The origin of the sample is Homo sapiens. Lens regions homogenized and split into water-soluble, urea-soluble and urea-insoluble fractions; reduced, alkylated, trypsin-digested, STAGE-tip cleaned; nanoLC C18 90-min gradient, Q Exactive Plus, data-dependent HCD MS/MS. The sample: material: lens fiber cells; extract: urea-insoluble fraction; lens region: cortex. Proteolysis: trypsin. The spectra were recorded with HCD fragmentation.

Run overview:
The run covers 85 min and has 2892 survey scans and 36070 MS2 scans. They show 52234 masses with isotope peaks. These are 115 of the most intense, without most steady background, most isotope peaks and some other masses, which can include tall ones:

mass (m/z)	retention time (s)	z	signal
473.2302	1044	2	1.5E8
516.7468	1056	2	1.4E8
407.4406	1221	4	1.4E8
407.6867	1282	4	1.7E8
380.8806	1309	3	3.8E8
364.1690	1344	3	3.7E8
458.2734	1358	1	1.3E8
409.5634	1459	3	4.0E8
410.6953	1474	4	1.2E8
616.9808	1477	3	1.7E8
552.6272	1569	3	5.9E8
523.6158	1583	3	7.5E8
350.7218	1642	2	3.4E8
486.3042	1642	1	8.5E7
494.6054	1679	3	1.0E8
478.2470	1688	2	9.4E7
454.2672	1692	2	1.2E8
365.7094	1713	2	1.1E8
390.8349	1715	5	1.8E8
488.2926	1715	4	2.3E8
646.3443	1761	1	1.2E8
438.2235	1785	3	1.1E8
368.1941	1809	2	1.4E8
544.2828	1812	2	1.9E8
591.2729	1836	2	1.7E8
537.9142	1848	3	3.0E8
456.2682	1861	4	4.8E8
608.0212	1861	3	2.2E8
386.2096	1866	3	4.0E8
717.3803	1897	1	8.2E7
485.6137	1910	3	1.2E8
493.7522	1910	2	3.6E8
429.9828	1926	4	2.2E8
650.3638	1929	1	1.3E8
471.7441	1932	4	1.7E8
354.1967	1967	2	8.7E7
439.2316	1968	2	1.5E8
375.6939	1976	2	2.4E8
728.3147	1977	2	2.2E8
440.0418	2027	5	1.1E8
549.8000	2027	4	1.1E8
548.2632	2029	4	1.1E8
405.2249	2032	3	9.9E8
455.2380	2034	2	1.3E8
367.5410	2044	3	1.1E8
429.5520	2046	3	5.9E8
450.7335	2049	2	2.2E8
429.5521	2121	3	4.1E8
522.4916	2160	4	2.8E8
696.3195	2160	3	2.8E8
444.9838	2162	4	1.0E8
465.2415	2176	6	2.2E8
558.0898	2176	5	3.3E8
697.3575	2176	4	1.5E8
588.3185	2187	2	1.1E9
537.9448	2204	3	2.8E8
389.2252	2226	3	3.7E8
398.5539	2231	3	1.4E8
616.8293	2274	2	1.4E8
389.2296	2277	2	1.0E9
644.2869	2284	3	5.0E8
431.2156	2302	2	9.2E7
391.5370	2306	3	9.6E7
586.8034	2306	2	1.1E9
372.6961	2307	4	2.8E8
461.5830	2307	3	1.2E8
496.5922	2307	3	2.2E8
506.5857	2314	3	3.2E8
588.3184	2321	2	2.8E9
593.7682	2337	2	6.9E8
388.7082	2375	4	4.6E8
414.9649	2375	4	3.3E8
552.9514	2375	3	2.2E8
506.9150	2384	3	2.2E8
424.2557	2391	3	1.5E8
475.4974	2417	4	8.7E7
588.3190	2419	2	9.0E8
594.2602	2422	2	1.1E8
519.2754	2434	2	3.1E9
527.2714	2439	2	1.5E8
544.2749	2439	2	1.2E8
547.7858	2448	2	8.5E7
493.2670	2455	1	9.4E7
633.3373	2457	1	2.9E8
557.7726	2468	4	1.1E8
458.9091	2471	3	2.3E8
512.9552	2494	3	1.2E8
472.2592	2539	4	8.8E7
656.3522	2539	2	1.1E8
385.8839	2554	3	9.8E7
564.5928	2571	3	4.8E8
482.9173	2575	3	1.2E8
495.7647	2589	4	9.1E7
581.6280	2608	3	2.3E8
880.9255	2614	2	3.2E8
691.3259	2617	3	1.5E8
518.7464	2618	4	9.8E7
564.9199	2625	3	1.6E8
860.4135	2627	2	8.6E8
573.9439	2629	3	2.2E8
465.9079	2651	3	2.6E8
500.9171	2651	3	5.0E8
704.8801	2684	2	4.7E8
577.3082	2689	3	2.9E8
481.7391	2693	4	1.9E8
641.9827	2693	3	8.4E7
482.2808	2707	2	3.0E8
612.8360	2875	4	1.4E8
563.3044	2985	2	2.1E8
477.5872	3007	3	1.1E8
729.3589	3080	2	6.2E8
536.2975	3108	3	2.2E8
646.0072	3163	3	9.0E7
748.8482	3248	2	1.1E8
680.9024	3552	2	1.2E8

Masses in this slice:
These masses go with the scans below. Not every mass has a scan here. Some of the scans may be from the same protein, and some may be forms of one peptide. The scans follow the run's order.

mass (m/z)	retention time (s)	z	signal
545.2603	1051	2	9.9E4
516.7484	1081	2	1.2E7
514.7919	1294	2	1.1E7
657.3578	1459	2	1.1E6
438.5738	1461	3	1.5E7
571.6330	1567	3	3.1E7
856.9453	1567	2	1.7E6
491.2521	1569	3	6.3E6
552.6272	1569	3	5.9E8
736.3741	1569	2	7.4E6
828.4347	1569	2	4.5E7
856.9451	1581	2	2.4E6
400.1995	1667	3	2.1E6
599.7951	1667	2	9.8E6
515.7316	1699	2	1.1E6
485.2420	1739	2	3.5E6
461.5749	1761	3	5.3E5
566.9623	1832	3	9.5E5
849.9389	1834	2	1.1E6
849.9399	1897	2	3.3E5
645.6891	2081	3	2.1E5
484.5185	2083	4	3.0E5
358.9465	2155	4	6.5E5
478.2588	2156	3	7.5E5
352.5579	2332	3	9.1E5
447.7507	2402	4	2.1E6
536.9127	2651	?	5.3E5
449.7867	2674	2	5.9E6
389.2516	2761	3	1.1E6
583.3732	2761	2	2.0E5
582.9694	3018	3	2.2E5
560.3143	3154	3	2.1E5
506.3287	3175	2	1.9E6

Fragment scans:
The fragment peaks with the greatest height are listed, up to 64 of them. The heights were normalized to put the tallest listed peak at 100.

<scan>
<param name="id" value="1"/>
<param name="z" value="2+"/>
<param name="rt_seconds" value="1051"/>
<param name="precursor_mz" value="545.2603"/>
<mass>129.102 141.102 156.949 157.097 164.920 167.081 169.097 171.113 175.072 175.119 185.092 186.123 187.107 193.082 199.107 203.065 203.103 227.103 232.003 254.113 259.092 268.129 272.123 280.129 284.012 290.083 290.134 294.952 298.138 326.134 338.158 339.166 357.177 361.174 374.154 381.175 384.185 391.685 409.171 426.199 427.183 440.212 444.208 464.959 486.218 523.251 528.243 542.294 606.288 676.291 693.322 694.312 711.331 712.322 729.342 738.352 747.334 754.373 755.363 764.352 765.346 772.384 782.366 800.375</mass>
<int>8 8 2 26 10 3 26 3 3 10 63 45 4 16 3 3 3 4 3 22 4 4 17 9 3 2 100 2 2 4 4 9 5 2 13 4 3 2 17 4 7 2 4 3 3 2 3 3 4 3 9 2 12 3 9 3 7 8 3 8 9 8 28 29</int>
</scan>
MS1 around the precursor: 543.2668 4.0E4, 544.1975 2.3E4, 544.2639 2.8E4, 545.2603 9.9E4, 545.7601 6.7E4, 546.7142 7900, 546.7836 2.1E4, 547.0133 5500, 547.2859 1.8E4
Peak labels: y2+ +SS at 193.082; y3+ +P at 290.134; y4+ +A at 361.174; b2+ +EE at 259.092; b3+ +K(cam) at 444.208; b6+ +PTS at 729.342; b7+ +A at 800.375; y2-H2O+ at 175.072; y3-H2O+ at 272.123; b3-H2O+ at 426.199; b3-NH3+ at 427.183; b4-H2O+ at 523.251; b6-H2O+ at 711.331; b7-H2O+ at 782.366; b7-H2O++ at 391.685; b8-H2O++ at 440.212; a7+ at 772.384; PTSA internal at 357.177
First choice: EEK(cam)PTSAPSS (65%); something unlisted (35%)
Protein: Alpha-crystallin A chain (CRYAA, P02489), if the peptide is right

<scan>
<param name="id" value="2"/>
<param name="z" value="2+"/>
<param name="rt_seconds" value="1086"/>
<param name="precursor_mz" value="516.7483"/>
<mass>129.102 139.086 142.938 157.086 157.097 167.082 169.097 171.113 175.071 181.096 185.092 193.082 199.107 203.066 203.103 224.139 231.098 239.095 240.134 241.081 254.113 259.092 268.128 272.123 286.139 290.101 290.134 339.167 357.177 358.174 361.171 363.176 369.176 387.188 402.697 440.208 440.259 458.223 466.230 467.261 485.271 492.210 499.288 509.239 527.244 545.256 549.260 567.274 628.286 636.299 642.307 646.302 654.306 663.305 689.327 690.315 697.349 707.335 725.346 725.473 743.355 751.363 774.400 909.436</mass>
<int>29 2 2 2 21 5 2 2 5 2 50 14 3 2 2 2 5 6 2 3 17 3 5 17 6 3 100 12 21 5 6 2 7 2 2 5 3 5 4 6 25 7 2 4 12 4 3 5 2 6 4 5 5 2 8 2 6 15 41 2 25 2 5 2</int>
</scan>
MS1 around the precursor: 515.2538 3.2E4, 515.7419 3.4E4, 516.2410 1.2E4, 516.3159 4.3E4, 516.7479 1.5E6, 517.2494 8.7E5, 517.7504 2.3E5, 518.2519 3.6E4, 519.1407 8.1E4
Peak labels: y2+ +SS at 193.082; y3+ +P at 290.134; y4+ +A at 361.171; y7+ +PTS at 646.302; y8+ +K at 774.400; b2+ +EE at 259.092; b3+ +K at 387.188; b7+ at 743.355; y2-H2O+ at 175.071; y3-H2O+ at 272.123; y7-H2O+ at 628.286; b2-H2O+ at 241.081; b3-H2O+ at 369.176; b4-H2O+ at 466.230; b5-H2O+ at 567.274; b6-H2O+ at 654.306; b7-H2O+ at 725.346; b7-H2O++ at 363.176; b9-H2O+ at 909.436; a2+ at 231.098; PS-CO internal at 157.097; PS-H2O internal at 167.082; AP internal at 169.097; PT-CO internal at 171.113; PT-H2O internal at 181.096; PS internal at 185.092; PT internal at 199.107; PTS-H2O internal at 268.128; PTS internal at 286.139; PTSA internal at 357.177
First choice: EEKPTSAPSS (99%)
Protein: Alpha-crystallin A chain (CRYAA, P02489)

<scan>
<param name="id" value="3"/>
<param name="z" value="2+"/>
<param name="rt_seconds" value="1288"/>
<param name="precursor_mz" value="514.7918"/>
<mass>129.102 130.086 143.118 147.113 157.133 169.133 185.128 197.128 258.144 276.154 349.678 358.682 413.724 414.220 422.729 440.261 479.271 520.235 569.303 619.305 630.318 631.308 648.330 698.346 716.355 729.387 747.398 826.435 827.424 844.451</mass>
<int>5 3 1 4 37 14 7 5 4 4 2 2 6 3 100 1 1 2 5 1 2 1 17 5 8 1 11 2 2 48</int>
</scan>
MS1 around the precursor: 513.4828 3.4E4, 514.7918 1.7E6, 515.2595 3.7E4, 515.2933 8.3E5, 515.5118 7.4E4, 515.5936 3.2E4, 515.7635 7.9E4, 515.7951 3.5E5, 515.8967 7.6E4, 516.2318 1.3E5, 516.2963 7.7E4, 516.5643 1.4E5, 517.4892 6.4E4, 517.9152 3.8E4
Peak labels: y1+ +K at 147.113; y2+ +E at 276.154; y5+ +SRE at 648.330; y6+ +V at 747.398; y7+ +P at 844.451; y7++ at 422.729; y8++ +I at 479.271; b2+ +AI at 185.128; y1-H2O+ at 129.102; y1-NH3+ at 130.086; y2-H2O+ at 258.144; y5-H2O+ at 630.318; y5-NH3+ at 631.308; y6-H2O+ at 729.387; y7-H2O+ at 826.435; y7-NH3+ at 827.424; y7-H2O++ at 413.724; y7-NH3++ at 414.220; a2+ at 157.133; PV-CO internal at 169.133; PV internal at 197.128; PVSR internal at 440.261; PVSRE internal at 569.303; PVSREE internal at 698.346
First choice: AIPVSREEK (99%)
Protein: Alpha-crystallin A chain (CRYAA, P02489)

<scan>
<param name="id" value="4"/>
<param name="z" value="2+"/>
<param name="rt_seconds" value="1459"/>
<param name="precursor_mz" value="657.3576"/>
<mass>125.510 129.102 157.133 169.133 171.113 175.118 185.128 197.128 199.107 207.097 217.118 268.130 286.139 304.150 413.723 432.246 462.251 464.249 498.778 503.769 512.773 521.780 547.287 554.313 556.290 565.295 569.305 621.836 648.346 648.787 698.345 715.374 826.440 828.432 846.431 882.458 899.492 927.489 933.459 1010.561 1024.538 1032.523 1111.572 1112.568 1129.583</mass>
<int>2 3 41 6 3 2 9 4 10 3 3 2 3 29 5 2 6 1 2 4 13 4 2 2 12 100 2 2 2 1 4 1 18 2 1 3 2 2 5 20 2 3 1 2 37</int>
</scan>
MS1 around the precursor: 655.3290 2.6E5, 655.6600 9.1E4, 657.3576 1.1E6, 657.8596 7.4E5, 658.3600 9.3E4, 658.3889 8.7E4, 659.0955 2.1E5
Against scan 3, the neutral mass is about 285.13 Da heavier. Shared peaks include scan 3's b2+. Moved by the same mass, divided by the ion's charge: that scan's y1+ to 432.246 (y4+ here), y5+ to 933.459 (y8+ here), y6+ to 1032.523 (y9+ here), y7+ to 1129.583 (y10+ here), y7++ to 565.295 (y10++ here).
Peak labels: y2+ +TS at 207.097; y3+ +P at 304.150; y4+ +K at 432.246; y7+ +REE at 846.431; y8+ +S at 933.459; y9+ +V at 1032.523; y10+ +P at 1129.583; y10++ at 565.295; y11++ +I at 621.836; b2+ +AI at 185.128; b8+ at 882.458; b9+ +K at 1010.561; b10++ +P at 554.313; y3-H2O+ at 286.139; y10-H2O+ at 1111.572; y10-NH3+ at 1112.568; y10-H2O++ at 556.290; a2+ at 157.133; prec-H2O++ at 648.346; PV-CO internal at 169.133; PT-CO internal at 171.113; PV internal at 197.128; PT internal at 199.107; PVSRE internal at 569.305; PVSREE internal at 698.345
First choice: AIPVSREEKPTS (99%)
Protein: Alpha-crystallin A chain (CRYAA, P02489)

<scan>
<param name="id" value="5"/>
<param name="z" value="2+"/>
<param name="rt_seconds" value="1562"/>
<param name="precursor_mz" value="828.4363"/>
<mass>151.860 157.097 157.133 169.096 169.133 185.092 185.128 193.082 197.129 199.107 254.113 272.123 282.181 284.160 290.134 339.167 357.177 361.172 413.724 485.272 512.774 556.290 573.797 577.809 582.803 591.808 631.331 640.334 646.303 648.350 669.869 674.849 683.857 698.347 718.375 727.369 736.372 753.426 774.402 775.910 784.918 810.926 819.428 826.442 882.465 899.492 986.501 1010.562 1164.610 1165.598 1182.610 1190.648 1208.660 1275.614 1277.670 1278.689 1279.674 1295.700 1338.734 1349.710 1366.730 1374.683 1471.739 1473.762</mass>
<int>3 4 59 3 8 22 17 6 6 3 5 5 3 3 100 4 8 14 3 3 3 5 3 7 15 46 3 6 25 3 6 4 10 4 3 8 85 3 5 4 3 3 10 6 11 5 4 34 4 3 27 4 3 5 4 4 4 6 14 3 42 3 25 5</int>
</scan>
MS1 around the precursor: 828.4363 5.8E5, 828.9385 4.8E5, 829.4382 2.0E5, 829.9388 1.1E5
Against scan 4, the neutral mass is about 342.16 Da heavier. Shared peaks include that scan's b2+, b8+ and b9+. Shifted by that mass: scan 4's y3+ to 646.303 (y7+ here), y4+ to 774.402 (y8+ here), y8+ to 1275.614 (y12+ here), y9+ to 1374.683 (y13+ here), y10+ to 1471.739 (y14+ here).
Peak labels: y2+ +SS at 193.082; y3+ +P at 290.134; y4+ +A at 361.172; y7+ +PTS at 646.303; y8+ +K at 774.402; y12+ at 1275.614; y13+ +V at 1374.683; y14+ +P at 1471.739; y14++ at 736.372; b2+ +AI at 185.128; b3+ +P at 282.181; b7+ at 753.426; b8+ +E at 882.465; b9+ +K at 1010.562; b11+ +PT at 1208.660; b12+ +S at 1295.700; b12++ at 648.350; b13+ +A at 1366.730; b15++ +PS at 775.910; y3-H2O+ at 272.123; y14-H2O++ at 727.369; b11-H2O+ at 1190.648; b13-NH3+ at 1349.710; a2+ at 157.133; a13+ at 1338.734; prec-H2O++ at 819.428; PS-CO internal at 157.097; AP internal at 169.096; PV-CO internal at 169.133; PS internal at 185.092; PV internal at 197.129; PT internal at 199.107; PVS internal at 284.160; PTSA internal at 357.177; PVSREE internal at 698.347
First choice: AIPVSREEKPTSAPSS (99%)
Protein: Alpha-crystallin A chain (CRYAA, P02489)

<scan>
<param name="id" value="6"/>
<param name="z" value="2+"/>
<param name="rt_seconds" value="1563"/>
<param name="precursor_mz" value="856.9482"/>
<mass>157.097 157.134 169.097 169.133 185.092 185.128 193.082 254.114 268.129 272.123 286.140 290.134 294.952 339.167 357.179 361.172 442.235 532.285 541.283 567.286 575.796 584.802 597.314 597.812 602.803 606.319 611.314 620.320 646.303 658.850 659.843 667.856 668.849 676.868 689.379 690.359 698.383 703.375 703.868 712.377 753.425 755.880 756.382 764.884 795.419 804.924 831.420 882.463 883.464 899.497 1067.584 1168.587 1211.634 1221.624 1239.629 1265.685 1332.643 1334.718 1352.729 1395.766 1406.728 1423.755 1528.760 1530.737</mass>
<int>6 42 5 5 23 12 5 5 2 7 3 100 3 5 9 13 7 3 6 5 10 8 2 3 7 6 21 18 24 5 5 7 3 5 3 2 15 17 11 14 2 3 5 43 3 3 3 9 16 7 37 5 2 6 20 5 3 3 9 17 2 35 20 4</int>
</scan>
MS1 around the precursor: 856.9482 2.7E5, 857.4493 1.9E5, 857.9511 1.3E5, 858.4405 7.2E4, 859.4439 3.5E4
Against scan 5, this peptide measures about 57.02 Da heavier. The peaks in common include scan 5's b2+, b7+, b8+, y2+, y3+, y4+ and y7+. Moved by the same mass, divided by the ion's charge: that scan's b9+ to 1067.584, b11+ to 1265.685, b12+ to 1352.729, b12++ to 676.868, b13+ to 1423.755.
Peak labels: y2+ +SS at 193.082; y3+ +P at 290.134; y4+ +A at 361.172; y7+ +PTS at 646.303; y8+ +K(cam) at 831.420; y12+ at 1332.643; y14+ +PV at 1528.760; y14++ at 764.884; b2+ +AI at 185.128; b7+ at 753.425; b8+ +E at 882.463; b9+ +K(cam) at 1067.584; b11+ +PT at 1265.685; b12+ +S at 1352.729; b12++ at 676.868; b13+ +A at 1423.755; b13++ at 712.377; y3-H2O+ at 272.123; y14-H2O++ at 755.880; b12-H2O+ at 1334.718; b12-H2O++ at 667.856; b13-NH3+ at 1406.728; b13-H2O++ at 703.375; b13-NH3++ at 703.868; b15-H2O++ at 795.419; a2+ at 157.134; a13+ at 1395.766; PS-CO internal at 157.097; AP internal at 169.097; PS internal at 185.092; PTS-H2O internal at 268.129; PTS internal at 286.140; PTSA internal at 357.179; y14-H2O++ 13C at 756.382
First choice: AIPVSREEK(cam)PTSAPSS (90%)
Protein: Alpha-crystallin A chain (CRYAA, P02489)

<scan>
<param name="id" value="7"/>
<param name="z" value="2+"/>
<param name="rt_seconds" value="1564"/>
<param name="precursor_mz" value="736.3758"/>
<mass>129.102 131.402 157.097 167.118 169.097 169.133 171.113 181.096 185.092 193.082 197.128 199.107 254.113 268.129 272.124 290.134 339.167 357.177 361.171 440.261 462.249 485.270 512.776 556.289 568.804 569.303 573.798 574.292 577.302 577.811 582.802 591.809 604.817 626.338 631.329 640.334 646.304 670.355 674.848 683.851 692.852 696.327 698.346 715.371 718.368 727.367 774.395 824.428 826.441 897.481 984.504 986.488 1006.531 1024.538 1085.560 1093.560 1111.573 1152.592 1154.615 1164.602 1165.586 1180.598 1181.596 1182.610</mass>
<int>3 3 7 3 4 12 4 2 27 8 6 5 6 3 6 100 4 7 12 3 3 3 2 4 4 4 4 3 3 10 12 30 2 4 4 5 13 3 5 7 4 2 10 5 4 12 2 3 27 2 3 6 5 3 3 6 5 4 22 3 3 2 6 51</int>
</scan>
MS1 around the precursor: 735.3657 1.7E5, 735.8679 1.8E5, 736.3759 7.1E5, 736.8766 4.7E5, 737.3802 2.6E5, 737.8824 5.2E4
Relative to scan 5, the neutral mass is about 184.12 Da lighter. The two peak together, so the shorter may have broken off the longer in the ion source. Recurring here: scan 5's y2+, y3+, y4+, y7+ and y8+. Shifted by that mass: scan 5's b7+ to 569.303 (b5+ here), b8+ to 698.346 (b6+ here), b9+ to 826.441 (b7+ here), b11+ to 1024.538 (b9+ here), b12+ to 1111.573 (b10+ here).
Peak labels: y2+ +SS at 193.082; y3+ +P at 290.134; y4+ +A at 361.171; y7+ +PTS at 646.304; y8+ +K at 774.395; b2+ +PV at 197.128; b4+ +SR at 440.261; b5+ +E at 569.303; b6+ +E at 698.346; b7+ +K at 826.441; b8++ +P at 462.249; b9+ +T at 1024.538; b9++ at 512.776; b10+ +S at 1111.573; b10++ at 556.289; b11+ +A at 1182.610; b11++ at 591.809; b12++ +P at 640.334; b13++ +S at 683.851; y3-H2O+ at 272.124; b9-H2O+ at 1006.531; b10-H2O+ at 1093.560; b11-H2O+ at 1164.602; b11-NH3+ at 1165.586; b11-H2O++ at 582.802; b12-H2O++ at 631.329; b13-H2O++ at 674.848; a2+ at 169.133; a6+ at 670.355; a11+ at 1154.615; prec-H2O++ at 727.367; PS-CO internal at 157.097; AP internal at 169.097; PT-CO internal at 171.113; PT-H2O internal at 181.096; PS internal at 185.092; PT internal at 199.107; PTSA internal at 357.177
First choice: PVSREEKPTSAPSS (99%)
Protein: Alpha-crystallin A chain (CRYAA, P02489)

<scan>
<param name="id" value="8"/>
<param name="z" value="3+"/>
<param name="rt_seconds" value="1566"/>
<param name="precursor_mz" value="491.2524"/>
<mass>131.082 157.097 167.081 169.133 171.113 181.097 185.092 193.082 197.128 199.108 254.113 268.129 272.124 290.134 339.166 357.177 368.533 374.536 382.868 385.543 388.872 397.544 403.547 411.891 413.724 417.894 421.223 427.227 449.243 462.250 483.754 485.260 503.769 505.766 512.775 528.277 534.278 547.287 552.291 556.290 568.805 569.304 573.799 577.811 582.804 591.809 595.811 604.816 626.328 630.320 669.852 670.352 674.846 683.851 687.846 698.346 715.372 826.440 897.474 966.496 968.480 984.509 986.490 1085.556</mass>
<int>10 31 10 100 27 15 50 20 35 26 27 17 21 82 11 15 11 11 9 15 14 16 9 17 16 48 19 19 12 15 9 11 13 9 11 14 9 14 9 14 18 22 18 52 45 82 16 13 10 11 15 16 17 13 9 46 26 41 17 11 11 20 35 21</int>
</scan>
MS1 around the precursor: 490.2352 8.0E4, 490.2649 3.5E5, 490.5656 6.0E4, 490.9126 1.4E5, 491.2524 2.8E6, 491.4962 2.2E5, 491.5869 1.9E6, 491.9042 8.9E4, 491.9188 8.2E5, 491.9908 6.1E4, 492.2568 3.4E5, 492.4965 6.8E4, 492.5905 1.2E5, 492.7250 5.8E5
The same neutral mass as scan 7, in a different charge state and at about the same time. Shared peaks include scan 7's b7+, b8++, b9++, b10++, b11++, b13++, y2+ and y3+.
Peak labels: y2+ +SS at 193.082; y3+ +P at 290.134; y13++ at 687.846; b2+ +PV at 197.128; b5+ +SRE at 569.304; b6+ +E at 698.346; b7+ +K at 826.440; b7++ at 413.724; b8++ +P at 462.250; b9++ +T at 512.775; b10++ +S at 556.290; b11++ +A at 591.809; b13++ +PS at 683.851; y3-H2O+ at 272.124; b9-H2O++ at 503.769; b10-H2O++ at 547.287; b11-H2O++ at 582.804; b13-H2O++ at 674.846; a2+ at 169.133; a6+ at 670.352; PS-CO internal at 157.097; PS-H2O internal at 167.081; PT-CO internal at 171.113; PT-H2O internal at 181.097; PS internal at 185.092; PT internal at 199.108; PTSA internal at 357.177
First choice: PVSREEKPTSAPSS (99%)
Protein: Alpha-crystallin A chain (CRYAA, P02489)

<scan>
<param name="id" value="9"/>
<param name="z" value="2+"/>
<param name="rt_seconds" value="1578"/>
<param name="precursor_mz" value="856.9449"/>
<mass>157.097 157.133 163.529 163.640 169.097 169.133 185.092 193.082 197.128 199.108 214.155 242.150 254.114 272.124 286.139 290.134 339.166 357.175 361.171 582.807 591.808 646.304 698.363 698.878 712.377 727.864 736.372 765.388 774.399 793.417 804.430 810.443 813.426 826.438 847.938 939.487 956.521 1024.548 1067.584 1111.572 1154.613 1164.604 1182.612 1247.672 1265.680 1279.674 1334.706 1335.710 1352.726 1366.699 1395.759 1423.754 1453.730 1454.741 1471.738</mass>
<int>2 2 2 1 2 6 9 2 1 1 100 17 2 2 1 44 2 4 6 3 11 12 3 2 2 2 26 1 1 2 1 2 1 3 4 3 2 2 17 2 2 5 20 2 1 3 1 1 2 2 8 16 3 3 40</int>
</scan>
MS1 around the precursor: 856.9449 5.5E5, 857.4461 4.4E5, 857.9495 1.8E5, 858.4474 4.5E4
Same precursor as scan 6 and at about the same time. A modification may sit on another residue here, which would move the fragments between the two sites. Shared peaks include scan 6's b11+, b12+, b13+, b13++, y2+, y3+, y4+ and y7+.
Peak labels: y2+ +SS at 193.082; y3+ +P at 290.134; y4+ +A at 361.171; y7+ +PTS at 646.304; y8+ +K at 774.399; y14+ at 1471.738; y14++ at 736.372; b2+ +(cam)-AI at 242.150; b7+ at 810.443; b8+ +E at 939.487; b9+ +K at 1067.584; b11+ +PT at 1265.680; b12+ +S at 1352.726; b13+ +A at 1423.754; b13++ at 712.377; b15++ +PS at 804.430; y3-H2O+ at 272.124; y14-H2O+ at 1453.730; y14-NH3++ at 727.864; b7-NH3+ at 793.417; b11-H2O+ at 1247.672; b12-H2O+ at 1334.706; a2+ at 214.155; a13+ at 1395.759; prec-H2O++ at 847.938; PS-CO internal at 157.097; AP internal at 169.097; PV-CO internal at 169.133; PS internal at 185.092; PV internal at 197.128; PT internal at 199.108; PTS internal at 286.139; PTSA internal at 357.175; b12-H2O+ 13C at 1335.710; y14-H2O+ 13C at 1454.741
First choice: (cam)-AIPVSREEKPTSAPSS (60%); something unlisted (40%)
Protein: Alpha-crystallin A chain (CRYAA, P02489), if the peptide is right

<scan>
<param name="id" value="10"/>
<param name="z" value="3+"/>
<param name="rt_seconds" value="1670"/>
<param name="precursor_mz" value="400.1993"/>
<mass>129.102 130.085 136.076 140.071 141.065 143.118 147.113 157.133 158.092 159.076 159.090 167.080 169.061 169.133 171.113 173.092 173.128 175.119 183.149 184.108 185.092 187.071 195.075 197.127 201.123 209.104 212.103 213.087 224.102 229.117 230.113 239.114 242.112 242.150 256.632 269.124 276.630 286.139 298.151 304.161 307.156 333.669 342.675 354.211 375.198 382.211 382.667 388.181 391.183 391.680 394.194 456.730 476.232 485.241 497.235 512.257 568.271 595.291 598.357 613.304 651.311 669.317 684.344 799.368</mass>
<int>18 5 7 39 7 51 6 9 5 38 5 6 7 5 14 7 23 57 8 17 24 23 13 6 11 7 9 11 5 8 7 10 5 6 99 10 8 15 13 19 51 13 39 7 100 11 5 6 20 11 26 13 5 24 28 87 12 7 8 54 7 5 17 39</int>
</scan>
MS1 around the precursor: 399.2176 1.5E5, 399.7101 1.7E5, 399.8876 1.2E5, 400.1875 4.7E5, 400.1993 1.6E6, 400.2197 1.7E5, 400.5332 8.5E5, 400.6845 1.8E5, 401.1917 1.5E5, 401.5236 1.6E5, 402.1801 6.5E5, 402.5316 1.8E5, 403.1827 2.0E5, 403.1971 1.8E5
Peak labels: y1+ +R at 175.119; y2+ +E at 304.161; y3+ +A at 375.198; y4+ +H at 512.257; y4++ at 256.632; y5+ +T at 613.304; y5++ at 307.156; y6+ +A at 684.344; y6++ at 342.675; y7+ +D at 799.368; y8++ +L at 456.730; y9++ +G at 485.241; b2+ +QT at 230.113; y1-NH3+ at 158.092; y5-H2O+ at 595.291; y5-H2O++ at 298.151; y6-H2O++ at 333.669; y7-H2O++ at 391.183; y9-H2O++ at 476.232; b2-H2O+ at 212.103; b2-NH3+ at 213.087; b3-H2O+ at 269.124; b4-H2O+ at 382.211; b5-H2O+ at 497.235; b6-H2O+ at 568.271; b7-H2O+ at 669.317; prec-H2O+++ at 394.194; TG-H2O internal at 141.065; GL-CO internal at 143.118; TG internal at 159.076; GL internal at 171.113; AT internal at 173.092; DA internal at 187.071; LD-CO internal at 201.123; HA internal at 209.104; LD internal at 229.117; TH internal at 239.114; GLD internal at 286.139
First choice: QTGLDATHAER (99%)
Protein: Alpha-crystallin A chain (CRYAA, P02489)

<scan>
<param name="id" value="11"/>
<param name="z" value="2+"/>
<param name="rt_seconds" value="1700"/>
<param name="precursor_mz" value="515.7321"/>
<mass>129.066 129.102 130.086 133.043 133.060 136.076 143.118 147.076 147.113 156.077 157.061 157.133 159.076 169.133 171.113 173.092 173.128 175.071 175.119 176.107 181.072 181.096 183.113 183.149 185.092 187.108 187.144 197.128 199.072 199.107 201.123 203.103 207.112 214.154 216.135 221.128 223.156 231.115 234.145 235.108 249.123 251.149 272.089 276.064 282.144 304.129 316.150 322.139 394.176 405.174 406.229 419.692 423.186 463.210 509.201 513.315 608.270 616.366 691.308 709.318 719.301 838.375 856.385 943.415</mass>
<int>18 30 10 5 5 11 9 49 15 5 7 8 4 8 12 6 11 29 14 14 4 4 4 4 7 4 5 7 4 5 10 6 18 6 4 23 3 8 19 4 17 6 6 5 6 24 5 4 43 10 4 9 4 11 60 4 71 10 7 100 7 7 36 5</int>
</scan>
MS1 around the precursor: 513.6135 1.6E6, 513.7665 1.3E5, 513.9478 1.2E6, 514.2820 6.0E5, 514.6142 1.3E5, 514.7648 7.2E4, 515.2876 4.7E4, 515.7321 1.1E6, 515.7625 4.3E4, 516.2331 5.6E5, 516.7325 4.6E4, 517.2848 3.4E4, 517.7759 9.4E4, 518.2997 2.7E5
Peak labels: y1+ +K at 147.113; y2+ +S at 234.145; y3+ +C(cam) at 394.176; y4+ +D at 509.201; y5+ +V at 608.270; y6+ +T at 709.318; y7+ +F at 856.385; y8+ +S at 943.415; b2+ +SS at 175.071; b3+ +F at 322.139; b4+ +T at 423.186; y1-H2O+ at 129.102; y1-NH3+ at 130.086; y2-H2O+ at 216.135; y6-H2O+ at 691.308; y7-H2O+ at 838.375; y7-H2O++ at 419.692; y8-H2O++ at 463.210; b2-H2O+ at 157.061; b3-H2O+ at 304.129; b4-H2O+ at 405.174; a2+ at 147.076; TV-CO internal at 173.128; TV-H2O internal at 183.113; TV internal at 201.123; SF-CO internal at 207.112; FT-CO internal at 221.128; FT-H2O internal at 231.115; SF internal at 235.108; FT internal at 249.123; DC(cam) internal at 276.064; TVD internal at 316.150; imm C(cam) at 133.043
First choice: SSFTVDC(cam)SK (99%)
Protein: Filamin-A (FLNA, P21333)

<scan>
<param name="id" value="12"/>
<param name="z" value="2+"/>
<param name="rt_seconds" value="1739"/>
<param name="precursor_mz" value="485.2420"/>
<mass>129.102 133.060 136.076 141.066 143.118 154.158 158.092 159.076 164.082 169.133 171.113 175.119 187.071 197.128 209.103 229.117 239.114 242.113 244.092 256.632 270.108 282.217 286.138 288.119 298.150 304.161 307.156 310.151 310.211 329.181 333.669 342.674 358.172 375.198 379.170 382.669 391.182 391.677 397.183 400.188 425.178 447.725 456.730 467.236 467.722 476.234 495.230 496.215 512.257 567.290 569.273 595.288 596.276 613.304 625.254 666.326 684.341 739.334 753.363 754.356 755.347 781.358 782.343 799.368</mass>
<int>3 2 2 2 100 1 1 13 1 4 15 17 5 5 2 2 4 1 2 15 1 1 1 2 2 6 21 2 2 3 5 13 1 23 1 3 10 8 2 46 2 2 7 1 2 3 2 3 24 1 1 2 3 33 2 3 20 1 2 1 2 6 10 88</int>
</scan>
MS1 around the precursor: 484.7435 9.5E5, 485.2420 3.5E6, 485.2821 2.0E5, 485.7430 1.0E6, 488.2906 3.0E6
Compared with scan 10, the neutral mass is about 229.11 Da lighter. Shared peaks include that scan's y4+, y4++, y5+, y5++, y6+, y6++, y7+ and y8++.
Peak labels: y1+ +R at 175.119; y2+ +E at 304.161; y3+ +A at 375.198; y4+ +H at 512.257; y4++ at 256.632; y5+ +T at 613.304; y5++ at 307.156; y6+ +A at 684.341; y6++ at 342.674; y7+ +D at 799.368; y7++ at 400.188; y8++ +L at 456.730; b2+ +GL at 171.113; b3+ +D at 286.138; b6+ +ATH at 595.288; b7+ +A at 666.326; y1-NH3+ at 158.092; y3-NH3+ at 358.172; y4-NH3+ at 495.230; y5-NH3+ at 596.276; y7-H2O+ at 781.358; y7-NH3+ at 782.343; y7-H2O++ at 391.182; y7-NH3++ at 391.677; y8-H2O++ at 447.725; a2+ at 143.118; a6+ at 567.290; prec-H2O++ at 476.234; DA-CO internal at 159.076; DA internal at 187.071; HA internal at 209.103; LD internal at 229.117; TH internal at 239.114; DAT-H2O internal at 270.108; DAT internal at 288.119; ATH internal at 310.151; DATH internal at 425.178
First choice: GLDATHAER (99%)
Protein: Alpha-crystallin A chain (CRYAA, P02489)

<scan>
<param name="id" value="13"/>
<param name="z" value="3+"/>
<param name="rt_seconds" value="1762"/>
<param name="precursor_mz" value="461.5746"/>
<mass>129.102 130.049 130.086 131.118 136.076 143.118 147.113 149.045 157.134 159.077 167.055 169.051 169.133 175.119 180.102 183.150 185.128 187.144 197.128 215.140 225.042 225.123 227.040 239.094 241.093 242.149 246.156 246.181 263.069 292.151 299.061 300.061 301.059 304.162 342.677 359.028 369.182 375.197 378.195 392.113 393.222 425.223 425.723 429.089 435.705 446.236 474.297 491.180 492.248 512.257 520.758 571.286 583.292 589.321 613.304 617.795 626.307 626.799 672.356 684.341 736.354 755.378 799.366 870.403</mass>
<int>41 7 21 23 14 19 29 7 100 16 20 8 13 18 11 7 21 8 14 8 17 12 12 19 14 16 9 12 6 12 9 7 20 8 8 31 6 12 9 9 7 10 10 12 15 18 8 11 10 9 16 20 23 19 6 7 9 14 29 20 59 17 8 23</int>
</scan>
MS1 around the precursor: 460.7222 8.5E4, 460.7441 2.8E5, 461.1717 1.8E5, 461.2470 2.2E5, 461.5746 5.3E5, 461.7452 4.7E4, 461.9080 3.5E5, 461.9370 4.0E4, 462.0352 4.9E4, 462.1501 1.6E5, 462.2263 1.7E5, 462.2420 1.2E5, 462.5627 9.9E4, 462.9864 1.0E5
Peak labels: y2+ +RA at 246.156; y3+ +E at 375.197; y4+ +A at 446.236; y5+ +H at 583.292; y5++ at 292.151; y6+ +T at 684.341; y6++ at 342.677; y7+ +A at 755.378; y7++ at 378.195; y8+ +D at 870.403; y8++ at 435.705; y9++ +L at 492.248; y10++ +G at 520.758; y11++ +T at 571.286; b2+ +IQ at 242.149; y12-H2O++ at 626.307; y12-NH3++ at 626.799; b2-NH3+ at 225.123
First choice: IQTGLDATHAERA (99%)
Protein: Alpha-crystallin A chain (CRYAA, P02489)

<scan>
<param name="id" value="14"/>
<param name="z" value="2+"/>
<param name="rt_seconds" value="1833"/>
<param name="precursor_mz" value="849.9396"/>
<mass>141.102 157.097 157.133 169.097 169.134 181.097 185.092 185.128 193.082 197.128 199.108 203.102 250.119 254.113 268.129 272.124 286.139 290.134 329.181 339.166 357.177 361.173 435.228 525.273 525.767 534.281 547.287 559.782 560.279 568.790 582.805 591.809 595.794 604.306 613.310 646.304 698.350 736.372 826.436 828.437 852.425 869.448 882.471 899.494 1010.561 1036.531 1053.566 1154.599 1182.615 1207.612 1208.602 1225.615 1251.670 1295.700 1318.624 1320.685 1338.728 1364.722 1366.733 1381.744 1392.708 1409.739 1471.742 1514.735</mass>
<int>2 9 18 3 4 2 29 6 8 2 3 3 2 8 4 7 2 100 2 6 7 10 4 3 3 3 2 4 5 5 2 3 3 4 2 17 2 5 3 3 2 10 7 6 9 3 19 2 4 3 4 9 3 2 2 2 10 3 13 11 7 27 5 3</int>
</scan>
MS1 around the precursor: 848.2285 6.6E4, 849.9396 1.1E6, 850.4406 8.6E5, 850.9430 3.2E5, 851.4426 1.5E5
Against scan 6, this peptide measures about 14.02 Da lighter. Shared peaks include that scan's b2+, b8+, y2+, y3+, y4+ and y7+. Moved by the same mass: scan 6's b9+ to 1053.566, b11+ to 1251.670, b13+ to 1409.739, y12+ to 1318.624, y14+ to 1514.735.
Peak labels: y2+ +SS at 193.082; y3+ +P at 290.134; y4+ +A at 361.173; y7+ +PTS at 646.304; y12+ at 1318.624; y14+ +PV at 1514.735; b2+ +AI at 185.128; b8+ at 882.471; b9+ +K(carb) at 1053.566; b11+ +PT at 1251.670; b13+ +SA at 1409.739; y3-H2O+ at 272.124; b12-H2O+ at 1320.685; b13-NH3+ at 1392.708; a2+ at 157.133; a13+ at 1381.744; AP-CO internal at 141.102; PS-CO internal at 157.097; AP internal at 169.097; PV-CO internal at 169.134; PT-H2O internal at 181.097; PS internal at 185.092; PV internal at 197.128; PT internal at 199.108; PTS-H2O internal at 268.129; PTS internal at 286.139; PTSA internal at 357.177; PVSREE internal at 698.350
First choice: AIPVSREEK(carb)PTSAPSS (90%)
Protein: Alpha-crystallin A chain (CRYAA, P02489)

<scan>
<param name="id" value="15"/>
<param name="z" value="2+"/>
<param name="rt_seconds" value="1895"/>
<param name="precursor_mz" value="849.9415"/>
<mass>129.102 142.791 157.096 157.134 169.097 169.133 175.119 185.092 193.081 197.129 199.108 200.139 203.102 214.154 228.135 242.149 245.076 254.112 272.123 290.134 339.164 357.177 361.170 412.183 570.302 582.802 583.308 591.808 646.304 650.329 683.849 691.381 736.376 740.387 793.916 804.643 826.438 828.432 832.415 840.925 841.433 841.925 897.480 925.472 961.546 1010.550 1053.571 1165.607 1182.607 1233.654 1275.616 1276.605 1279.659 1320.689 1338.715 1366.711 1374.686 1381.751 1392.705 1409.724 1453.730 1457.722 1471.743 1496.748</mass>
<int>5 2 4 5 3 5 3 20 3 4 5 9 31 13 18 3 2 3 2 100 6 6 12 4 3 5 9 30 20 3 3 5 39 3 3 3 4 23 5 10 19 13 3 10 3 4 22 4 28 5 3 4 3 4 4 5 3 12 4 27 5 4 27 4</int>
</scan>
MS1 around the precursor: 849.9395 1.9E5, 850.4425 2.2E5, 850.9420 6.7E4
The same precursor as scan 14. A modification may sit on another residue here, which would move the fragments between the two sites. Shared peaks include scan 14's b9+, b13+, y2+, y3+, y4+ and y7+.
Peak labels: y2+ +SS at 193.081; y3+ +P at 290.134; y4+ +A at 361.170; y7+ +PTS at 646.304; y12+ at 1275.616; y13+ +V at 1374.686; y14+ +P at 1471.743; y14++ at 736.376; b2+ +(carb)-AI at 228.135; b8+ at 925.472; b9+ +K at 1053.571; b12+ +PTS at 1338.715; b13+ +A at 1409.724; y3-H2O+ at 272.123; y14-H2O+ at 1453.730; b11-H2O+ at 1233.654; b12-H2O+ at 1320.689; b13-NH3+ at 1392.705; a2+ at 200.139; a8+ at 897.480; a13+ at 1381.751; prec-H2O++ at 840.925; prec-NH3++ at 841.433; PS-CO internal at 157.096; AP internal at 169.097; PV-CO internal at 169.133; PS internal at 185.092; PV internal at 197.129; PT internal at 199.108; PTSA internal at 357.177
First choice: (carb)-AIPVSREEKPTSAPSS (75%); something unlisted (25%)
Protein: Alpha-crystallin A chain (CRYAA, P02489), if the peptide is right

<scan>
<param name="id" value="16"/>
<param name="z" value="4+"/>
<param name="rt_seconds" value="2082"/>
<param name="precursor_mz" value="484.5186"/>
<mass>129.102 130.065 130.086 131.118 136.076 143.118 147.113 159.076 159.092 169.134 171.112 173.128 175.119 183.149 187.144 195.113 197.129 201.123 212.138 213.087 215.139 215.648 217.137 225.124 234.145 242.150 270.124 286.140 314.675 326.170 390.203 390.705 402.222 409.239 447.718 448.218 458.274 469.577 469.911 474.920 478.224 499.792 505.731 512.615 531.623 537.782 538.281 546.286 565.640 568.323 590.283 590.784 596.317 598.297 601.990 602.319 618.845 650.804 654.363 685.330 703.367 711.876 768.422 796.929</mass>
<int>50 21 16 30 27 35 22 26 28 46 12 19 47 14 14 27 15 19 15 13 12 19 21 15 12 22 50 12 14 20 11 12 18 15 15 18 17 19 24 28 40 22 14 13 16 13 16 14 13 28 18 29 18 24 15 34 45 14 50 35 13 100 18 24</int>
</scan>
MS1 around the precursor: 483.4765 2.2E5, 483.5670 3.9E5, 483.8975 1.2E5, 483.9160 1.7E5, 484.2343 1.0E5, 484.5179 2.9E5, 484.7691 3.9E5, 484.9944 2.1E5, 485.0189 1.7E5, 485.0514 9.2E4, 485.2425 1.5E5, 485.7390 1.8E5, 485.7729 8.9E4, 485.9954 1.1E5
Compared with scan 13, this peptide measures about 552.34 Da heavier. The peaks in common include that scan's b2+. Shifted by that mass, divided by the ion's charge: scan 13's y5++ to 568.323 (y10++ here), y6++ to 618.845 (y11++ here), y7++ to 654.363 (y12++ here), y8++ to 711.876 (y13++ here), y9++ to 768.422 (y14++ here).
Peak labels: y1+ +R at 175.119; y4+ +PVS at 458.274; y9++ at 499.792; y10++ +H at 568.323; y11++ +T at 618.845; y12++ +A at 654.363; y13++ +D at 711.876; y13+++ at 474.920; y14++ +L at 768.422; y14+++ at 512.615; y15++ +G at 796.929; y15+++ at 531.623; b2+ +IQ at 242.150; y13-NH3++ at 703.367; b2-NH3+ at 225.124; b3-NH3+ at 326.170; GLD internal at 286.140
First choice: IQTGLDATHAERAIPVSR (99%)
Protein: Alpha-crystallin A chain (CRYAA, P02489)

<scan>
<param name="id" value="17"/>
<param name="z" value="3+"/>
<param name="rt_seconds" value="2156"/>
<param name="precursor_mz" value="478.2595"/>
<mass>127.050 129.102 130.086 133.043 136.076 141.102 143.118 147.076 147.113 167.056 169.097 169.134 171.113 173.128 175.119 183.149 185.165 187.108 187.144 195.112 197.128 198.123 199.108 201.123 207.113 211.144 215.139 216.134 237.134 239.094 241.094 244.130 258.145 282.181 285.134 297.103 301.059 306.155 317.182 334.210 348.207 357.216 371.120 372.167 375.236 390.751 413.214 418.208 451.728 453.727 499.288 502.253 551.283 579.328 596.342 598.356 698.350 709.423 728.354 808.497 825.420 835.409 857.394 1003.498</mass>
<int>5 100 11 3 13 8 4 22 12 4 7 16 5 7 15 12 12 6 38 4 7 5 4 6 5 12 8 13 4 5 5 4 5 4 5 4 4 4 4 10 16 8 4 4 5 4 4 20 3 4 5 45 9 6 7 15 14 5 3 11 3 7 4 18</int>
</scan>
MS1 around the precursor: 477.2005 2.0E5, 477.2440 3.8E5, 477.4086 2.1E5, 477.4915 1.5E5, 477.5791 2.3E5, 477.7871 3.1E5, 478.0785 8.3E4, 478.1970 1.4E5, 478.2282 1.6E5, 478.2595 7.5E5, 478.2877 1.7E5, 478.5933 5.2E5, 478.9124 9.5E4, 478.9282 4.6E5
Peak labels: y1+ +K at 147.113; y4+ +FQE at 551.283; y5+ +F at 698.350; y6+ +H at 835.409; y6++ at 418.208; y7++ +A at 453.727; y8+ +P at 1003.498; y8++ at 502.253; b2+ +SK at 216.134; b3+ +T at 317.182; b6+ +IPA at 598.356; y1-H2O+ at 129.102; y1-NH3+ at 130.086; y2-H2O+ at 258.145; b2-H2O+ at 198.123; b2-NH3+ at 199.108; IPA internal at 282.181; PAH internal at 306.155; PAHFFQ internal at 728.354
First choice: SKTIPAHFFQEK (99%)
Protein: Lengsin (LGSN, Q5TDP6)

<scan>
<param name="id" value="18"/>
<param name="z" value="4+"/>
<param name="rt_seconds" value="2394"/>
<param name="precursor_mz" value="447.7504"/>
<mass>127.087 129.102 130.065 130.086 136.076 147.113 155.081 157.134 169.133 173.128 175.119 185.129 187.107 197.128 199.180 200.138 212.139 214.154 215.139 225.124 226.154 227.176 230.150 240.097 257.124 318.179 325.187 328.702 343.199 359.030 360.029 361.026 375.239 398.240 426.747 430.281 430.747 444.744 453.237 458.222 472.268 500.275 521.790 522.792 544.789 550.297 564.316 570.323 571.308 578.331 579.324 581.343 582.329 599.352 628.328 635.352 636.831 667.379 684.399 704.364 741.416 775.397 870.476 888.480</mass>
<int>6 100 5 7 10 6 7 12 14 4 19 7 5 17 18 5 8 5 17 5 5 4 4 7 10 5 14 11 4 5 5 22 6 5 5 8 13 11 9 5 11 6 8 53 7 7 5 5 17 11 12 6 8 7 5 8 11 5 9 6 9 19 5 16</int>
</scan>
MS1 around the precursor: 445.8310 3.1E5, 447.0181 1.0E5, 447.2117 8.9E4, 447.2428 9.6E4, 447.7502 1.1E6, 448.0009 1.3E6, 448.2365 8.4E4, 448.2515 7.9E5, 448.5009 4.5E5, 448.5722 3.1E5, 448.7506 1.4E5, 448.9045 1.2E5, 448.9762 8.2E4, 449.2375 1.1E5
Peak labels: y1+ +K at 147.113; b2+ +IA at 185.129; b5+ +KEE at 571.308; b8+ +IFG at 888.480; b8++ at 444.744; y1-H2O+ at 129.102; y1-NH3+ at 130.086; b8-H2O+ at 870.476; a2+ at 157.134
First choice: IAKEEIFGPVQQIM(cam)K (45%); IAK(cam)EEIFGPVQQIMK (10%); something unlisted (45%)
Protein: Aldehyde dehydrogenase 1A1 (ALDH1A1, P00352), if the peptide is right

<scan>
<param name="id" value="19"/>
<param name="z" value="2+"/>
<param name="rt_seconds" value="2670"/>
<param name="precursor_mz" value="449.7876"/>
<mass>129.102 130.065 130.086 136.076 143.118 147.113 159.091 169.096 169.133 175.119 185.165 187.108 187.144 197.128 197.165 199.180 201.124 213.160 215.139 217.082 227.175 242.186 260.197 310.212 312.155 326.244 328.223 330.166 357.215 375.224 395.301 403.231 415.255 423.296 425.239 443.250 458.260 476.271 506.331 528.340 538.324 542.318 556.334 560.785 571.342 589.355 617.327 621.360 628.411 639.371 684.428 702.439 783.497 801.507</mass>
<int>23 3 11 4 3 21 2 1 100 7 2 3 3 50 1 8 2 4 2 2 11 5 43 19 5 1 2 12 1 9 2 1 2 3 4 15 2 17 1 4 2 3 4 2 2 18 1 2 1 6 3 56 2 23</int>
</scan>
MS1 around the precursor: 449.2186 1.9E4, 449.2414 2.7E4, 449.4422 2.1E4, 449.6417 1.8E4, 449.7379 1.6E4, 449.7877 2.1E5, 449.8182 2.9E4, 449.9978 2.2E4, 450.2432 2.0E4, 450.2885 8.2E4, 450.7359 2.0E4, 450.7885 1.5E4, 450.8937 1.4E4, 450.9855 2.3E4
Peak labels: y1+ +K at 147.113; y2+ +L at 260.197; y3+ +D at 375.224; y4+ +T at 476.271; y5+ +L at 589.355; y6+ +L at 702.439; y7+ +V at 801.507; b2+ +PV at 197.128; b3+ +L at 310.212; b4+ +L at 423.296; b6+ +TD at 639.371; y1-H2O+ at 129.102; y1-NH3+ at 130.086; y2-H2O+ at 242.186; y3-H2O+ at 357.215; y4-H2O+ at 458.260; y5-H2O+ at 571.342; y6-H2O+ at 684.428; y7-H2O+ at 783.497; b5-H2O+ at 506.331; b6-H2O+ at 621.360; a2+ at 169.133; a4+ at 395.301; VL-CO internal at 185.165; LT-CO internal at 187.144; LL-CO internal at 199.180; VL internal at 213.160; LT internal at 215.139; TD internal at 217.082; LL internal at 227.175; LTD-H2O internal at 312.155; VLL internal at 326.244; LLT internal at 328.223; LTD internal at 330.166; LLTD internal at 443.250
First choice: PVLLTDLK (99%)
Protein: Aldehyde dehydrogenase 1A1 (ALDH1A1, P00352)

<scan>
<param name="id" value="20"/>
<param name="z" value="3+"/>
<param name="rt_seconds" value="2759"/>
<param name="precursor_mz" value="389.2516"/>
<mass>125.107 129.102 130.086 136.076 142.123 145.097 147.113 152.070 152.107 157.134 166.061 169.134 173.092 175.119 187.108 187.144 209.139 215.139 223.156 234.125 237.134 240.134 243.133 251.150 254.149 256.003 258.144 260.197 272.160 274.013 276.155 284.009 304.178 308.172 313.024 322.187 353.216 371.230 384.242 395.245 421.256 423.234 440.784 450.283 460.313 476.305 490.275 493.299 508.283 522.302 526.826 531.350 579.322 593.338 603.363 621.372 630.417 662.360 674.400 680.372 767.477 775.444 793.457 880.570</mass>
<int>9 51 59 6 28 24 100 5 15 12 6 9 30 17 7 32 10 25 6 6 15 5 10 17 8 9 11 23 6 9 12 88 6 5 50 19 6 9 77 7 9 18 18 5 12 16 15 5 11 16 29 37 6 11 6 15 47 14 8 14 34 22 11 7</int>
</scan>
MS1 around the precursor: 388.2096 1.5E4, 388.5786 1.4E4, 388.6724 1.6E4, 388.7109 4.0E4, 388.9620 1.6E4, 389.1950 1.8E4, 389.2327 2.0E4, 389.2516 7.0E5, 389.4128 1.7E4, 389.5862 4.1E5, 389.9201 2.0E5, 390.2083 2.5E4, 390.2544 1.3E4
Peak labels: y1+ +K at 147.113; y2+ +I at 260.197; y3++ +L at 187.144; y4+ +S at 460.313; y5+ +A at 531.350; y6+ +V at 630.417; y7+ +H at 767.477; y7++ at 384.242; y8++ +L at 440.784; y9++ +A at 476.305; y10++ +T at 526.826; b2+ +LT at 215.139; b8+ at 793.457; y1-H2O+ at 129.102; y1-NH3+ at 130.086; b8-H2O+ at 775.444; TA-CO internal at 145.097; TA internal at 173.092; HV-CO internal at 209.139; LH-CO internal at 223.156; HV internal at 237.134; VAS-H2O internal at 240.134; LH internal at 251.150; ASL-H2O internal at 254.149; VAS internal at 258.144; ASL internal at 272.160; HVA internal at 308.172; ALH internal at 322.187; VASL internal at 371.230; ALHV internal at 421.256; TALH internal at 423.234
First choice: LTALHVASLIK (99%)
Protein: Aldehyde dehydrogenase 1A1 (ALDH1A1, P00352)

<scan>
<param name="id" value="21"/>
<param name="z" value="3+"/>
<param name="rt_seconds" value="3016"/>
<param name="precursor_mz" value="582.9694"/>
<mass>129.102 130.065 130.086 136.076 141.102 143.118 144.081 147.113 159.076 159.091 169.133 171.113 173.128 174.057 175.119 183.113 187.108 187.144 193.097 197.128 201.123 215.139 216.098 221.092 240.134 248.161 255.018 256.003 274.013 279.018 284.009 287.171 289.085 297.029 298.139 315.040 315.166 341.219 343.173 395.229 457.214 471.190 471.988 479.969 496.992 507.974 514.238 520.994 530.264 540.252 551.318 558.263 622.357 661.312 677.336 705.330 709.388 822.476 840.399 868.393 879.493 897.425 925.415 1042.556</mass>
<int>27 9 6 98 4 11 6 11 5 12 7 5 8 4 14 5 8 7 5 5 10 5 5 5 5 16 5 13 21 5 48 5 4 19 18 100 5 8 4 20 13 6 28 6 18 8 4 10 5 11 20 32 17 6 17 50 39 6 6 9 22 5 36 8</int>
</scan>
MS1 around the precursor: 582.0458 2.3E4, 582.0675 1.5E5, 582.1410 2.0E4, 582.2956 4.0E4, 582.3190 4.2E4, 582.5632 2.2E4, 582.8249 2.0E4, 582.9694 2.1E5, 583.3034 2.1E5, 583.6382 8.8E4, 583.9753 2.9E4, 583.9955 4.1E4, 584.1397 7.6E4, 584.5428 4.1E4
Peak labels: y1+ +K at 147.113; y2+ +T at 248.161; y3+ +F at 395.229; y5+ +GV at 551.318; y6+ +A at 622.357; y7+ +S at 709.388; y8+ +L at 822.476; y9+ +G at 879.493; y10+ +Y at 1042.556; b3+ +RAN(deam) at 343.173; b4+ +N at 457.214; b5+ +T at 558.263; b6+ +F at 705.330; b7+ +Y at 868.393; b8+ +G at 925.415; y1-H2O+ at 129.102; y1-NH3+ at 130.086; b5-H2O+ at 540.252; a5+ at 530.264; a6+ at 677.336; a7+ at 840.399; a8+ at 897.425; GL-CO internal at 143.118; SA internal at 159.076; GL internal at 171.113; LS-CO internal at 173.128; LS-H2O internal at 183.113; YG-CO internal at 193.097; LS internal at 201.123; NT internal at 216.098; YG internal at 221.092; SAGV internal at 315.166; imm Y at 136.076
First choice: RAN(deam)NTFYGLSAGVFTK (75%); RANN(deam)TFYGLSAGVFTK (15%)
Protein: Aldehyde dehydrogenase 1A1 (ALDH1A1, P00352)

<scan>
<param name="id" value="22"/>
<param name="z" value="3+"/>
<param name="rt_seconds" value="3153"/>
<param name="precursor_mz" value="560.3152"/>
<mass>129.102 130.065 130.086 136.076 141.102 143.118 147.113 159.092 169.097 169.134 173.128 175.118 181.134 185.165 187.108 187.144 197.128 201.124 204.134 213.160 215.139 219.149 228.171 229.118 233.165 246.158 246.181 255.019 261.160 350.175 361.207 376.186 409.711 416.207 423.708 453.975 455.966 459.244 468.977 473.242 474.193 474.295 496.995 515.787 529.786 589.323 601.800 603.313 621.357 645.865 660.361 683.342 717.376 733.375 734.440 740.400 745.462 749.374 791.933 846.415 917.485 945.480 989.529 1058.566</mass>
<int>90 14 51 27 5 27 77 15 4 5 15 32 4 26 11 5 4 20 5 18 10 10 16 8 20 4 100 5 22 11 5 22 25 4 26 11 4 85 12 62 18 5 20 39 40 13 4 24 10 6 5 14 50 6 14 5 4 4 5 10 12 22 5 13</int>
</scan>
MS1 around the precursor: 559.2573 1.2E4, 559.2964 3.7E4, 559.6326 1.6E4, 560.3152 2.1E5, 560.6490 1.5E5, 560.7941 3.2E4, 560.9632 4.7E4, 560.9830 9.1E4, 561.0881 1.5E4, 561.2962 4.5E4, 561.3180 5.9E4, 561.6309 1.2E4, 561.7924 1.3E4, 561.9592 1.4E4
Peak labels: y1+ +K at 147.113; y2+ +V at 246.181; y3+ +D at 361.207; y4+ +I at 474.295; b2+ +FI at 261.160; b10++ at 603.313; b12++ +ID at 717.376; y1-H2O+ at 129.102; y1-NH3+ at 130.086; y2-H2O+ at 228.171; a2+ at 233.165; imm Y at 136.076
First choice: FIP(ox)RENGVYLIDVK (35%); something unlisted (65%)
Protein: Filamin-A (FLNA, P21333), if the peptide is right

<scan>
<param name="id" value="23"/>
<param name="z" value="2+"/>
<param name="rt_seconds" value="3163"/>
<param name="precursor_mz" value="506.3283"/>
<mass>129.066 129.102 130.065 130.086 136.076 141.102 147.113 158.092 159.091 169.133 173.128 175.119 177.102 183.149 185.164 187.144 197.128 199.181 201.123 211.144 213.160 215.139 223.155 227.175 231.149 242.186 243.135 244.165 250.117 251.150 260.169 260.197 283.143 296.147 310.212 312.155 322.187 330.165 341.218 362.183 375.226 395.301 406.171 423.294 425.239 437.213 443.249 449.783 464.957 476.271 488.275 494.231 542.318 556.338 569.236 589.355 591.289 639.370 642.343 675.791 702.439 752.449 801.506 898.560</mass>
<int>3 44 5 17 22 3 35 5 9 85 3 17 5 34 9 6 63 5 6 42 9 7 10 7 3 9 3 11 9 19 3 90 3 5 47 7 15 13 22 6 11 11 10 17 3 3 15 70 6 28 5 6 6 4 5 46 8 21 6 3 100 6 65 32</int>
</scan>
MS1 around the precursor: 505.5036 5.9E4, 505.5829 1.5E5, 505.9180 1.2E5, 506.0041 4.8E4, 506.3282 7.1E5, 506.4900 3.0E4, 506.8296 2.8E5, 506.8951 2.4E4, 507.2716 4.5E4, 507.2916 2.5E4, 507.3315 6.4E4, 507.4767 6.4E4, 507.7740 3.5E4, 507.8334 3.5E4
Against scan 19, this peptide measures about 113.08 Da heavier. Recurring here: scan 19's y1+, y2+, y3+, y4+, y5+, y6+ and y7+. Shifted by that mass: that scan's b2+ to 310.212 (b3+ here), b3+ to 423.294 (b4+ here), b6+ to 752.449 (b7+ here).
Peak labels: y1+ +K at 147.113; y2+ +L at 260.197; y3+ +D at 375.226; y4+ +T at 476.271; y5+ +L at 589.355; y6+ +L at 702.439; y7+ +V at 801.506; y8+ +P at 898.560; y8++ at 449.783; b2+ +LP at 211.144; b3+ +V at 310.212; b4+ +L at 423.294; b7+ +LTD at 752.449; y1-H2O+ at 129.102; y1-NH3+ at 130.086; y2-H2O+ at 242.186; a2+ at 183.149; a4+ at 395.301; PV-CO internal at 169.133; VL-CO internal at 185.164; LT-CO internal at 187.144; PV internal at 197.128; LL-CO internal at 199.181; VL internal at 213.160; LT internal at 215.139; LL internal at 227.175; LTD-H2O internal at 312.155; LTD internal at 330.165; LLTD internal at 443.249; PVLLTD internal at 639.370
First choice: LPVLLTDLK (99%)
Protein: Aldehyde dehydrogenase 1A1 (ALDH1A1, P00352)

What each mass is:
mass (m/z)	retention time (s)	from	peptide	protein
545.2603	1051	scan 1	EEK(cam)PTSAPSS (uncertain)	CRYAA, if the peptide is right
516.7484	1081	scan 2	EEKPTSAPSS	CRYAA
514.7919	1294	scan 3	AIPVSREEK	CRYAA
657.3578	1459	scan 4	AIPVSREEKPTS	CRYAA
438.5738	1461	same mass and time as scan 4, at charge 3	AIPVSREEKPTS	CRYAA
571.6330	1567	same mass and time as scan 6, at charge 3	AIPVSREEK(cam)PTSAPSS	CRYAA
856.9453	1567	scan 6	AIPVSREEK(cam)PTSAPSS	CRYAA
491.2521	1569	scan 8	PVSREEKPTSAPSS	CRYAA
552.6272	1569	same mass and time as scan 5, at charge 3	AIPVSREEKPTSAPSS	CRYAA
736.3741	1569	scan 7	PVSREEKPTSAPSS	CRYAA
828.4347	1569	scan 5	AIPVSREEKPTSAPSS	CRYAA
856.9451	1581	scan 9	(cam)-AIPVSREEKPTSAPSS (uncertain)	CRYAA, if the peptide is right
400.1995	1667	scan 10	QTGLDATHAER	CRYAA
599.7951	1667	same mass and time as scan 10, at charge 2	QTGLDATHAER	CRYAA
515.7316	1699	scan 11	SSFTVDC(cam)SK	FLNA
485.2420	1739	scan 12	GLDATHAER	CRYAA
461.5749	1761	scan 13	IQTGLDATHAERA	CRYAA
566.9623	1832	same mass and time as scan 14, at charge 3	AIPVSREEK(carb)PTSAPSS	CRYAA
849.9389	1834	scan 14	AIPVSREEK(carb)PTSAPSS	CRYAA
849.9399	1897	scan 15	(carb)-AIPVSREEKPTSAPSS (uncertain)	CRYAA, if the peptide is right
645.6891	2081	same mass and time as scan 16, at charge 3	IQTGLDATHAERAIPVSR	CRYAA
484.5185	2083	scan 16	IQTGLDATHAERAIPVSR	CRYAA
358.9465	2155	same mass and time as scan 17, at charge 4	SKTIPAHFFQEK	LGSN
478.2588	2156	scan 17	SKTIPAHFFQEK	LGSN
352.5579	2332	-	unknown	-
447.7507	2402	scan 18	IAKEEIFGPVQQIM(cam)K (only a guess)	ALDH1A1, if the peptide is right
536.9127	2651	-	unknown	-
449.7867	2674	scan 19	PVLLTDLK	ALDH1A1
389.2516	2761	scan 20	LTALHVASLIK	ALDH1A1
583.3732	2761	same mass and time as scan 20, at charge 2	LTALHVASLIK	ALDH1A1
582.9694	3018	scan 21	RAN(deam)NTFYGLSAGVFTK (site uncertain)	ALDH1A1
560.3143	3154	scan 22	FIP(ox)RENGVYLIDVK (only a guess)	FLNA, if the peptide is right
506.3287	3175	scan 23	LPVLLTDLK	ALDH1A1

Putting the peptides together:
- Scans 2, 3, 4, 5, 6, 7, 8, 10, 12, 13, 14 and 16: 9 peptides of Alpha-crystallin A chain (CRYAA, P02489). These scans cover residues 146-173 of its 173 residues. Scans 1, 9 and 15 may belong here too.
- Scans 19, 20, 21 and 23: 4 peptides of Aldehyde dehydrogenase 1A1 (ALDH1A1, P00352). These scans cover residues 9-17, 200-210 and 420-435 of its 501 residues. Scan 18 may belong here too.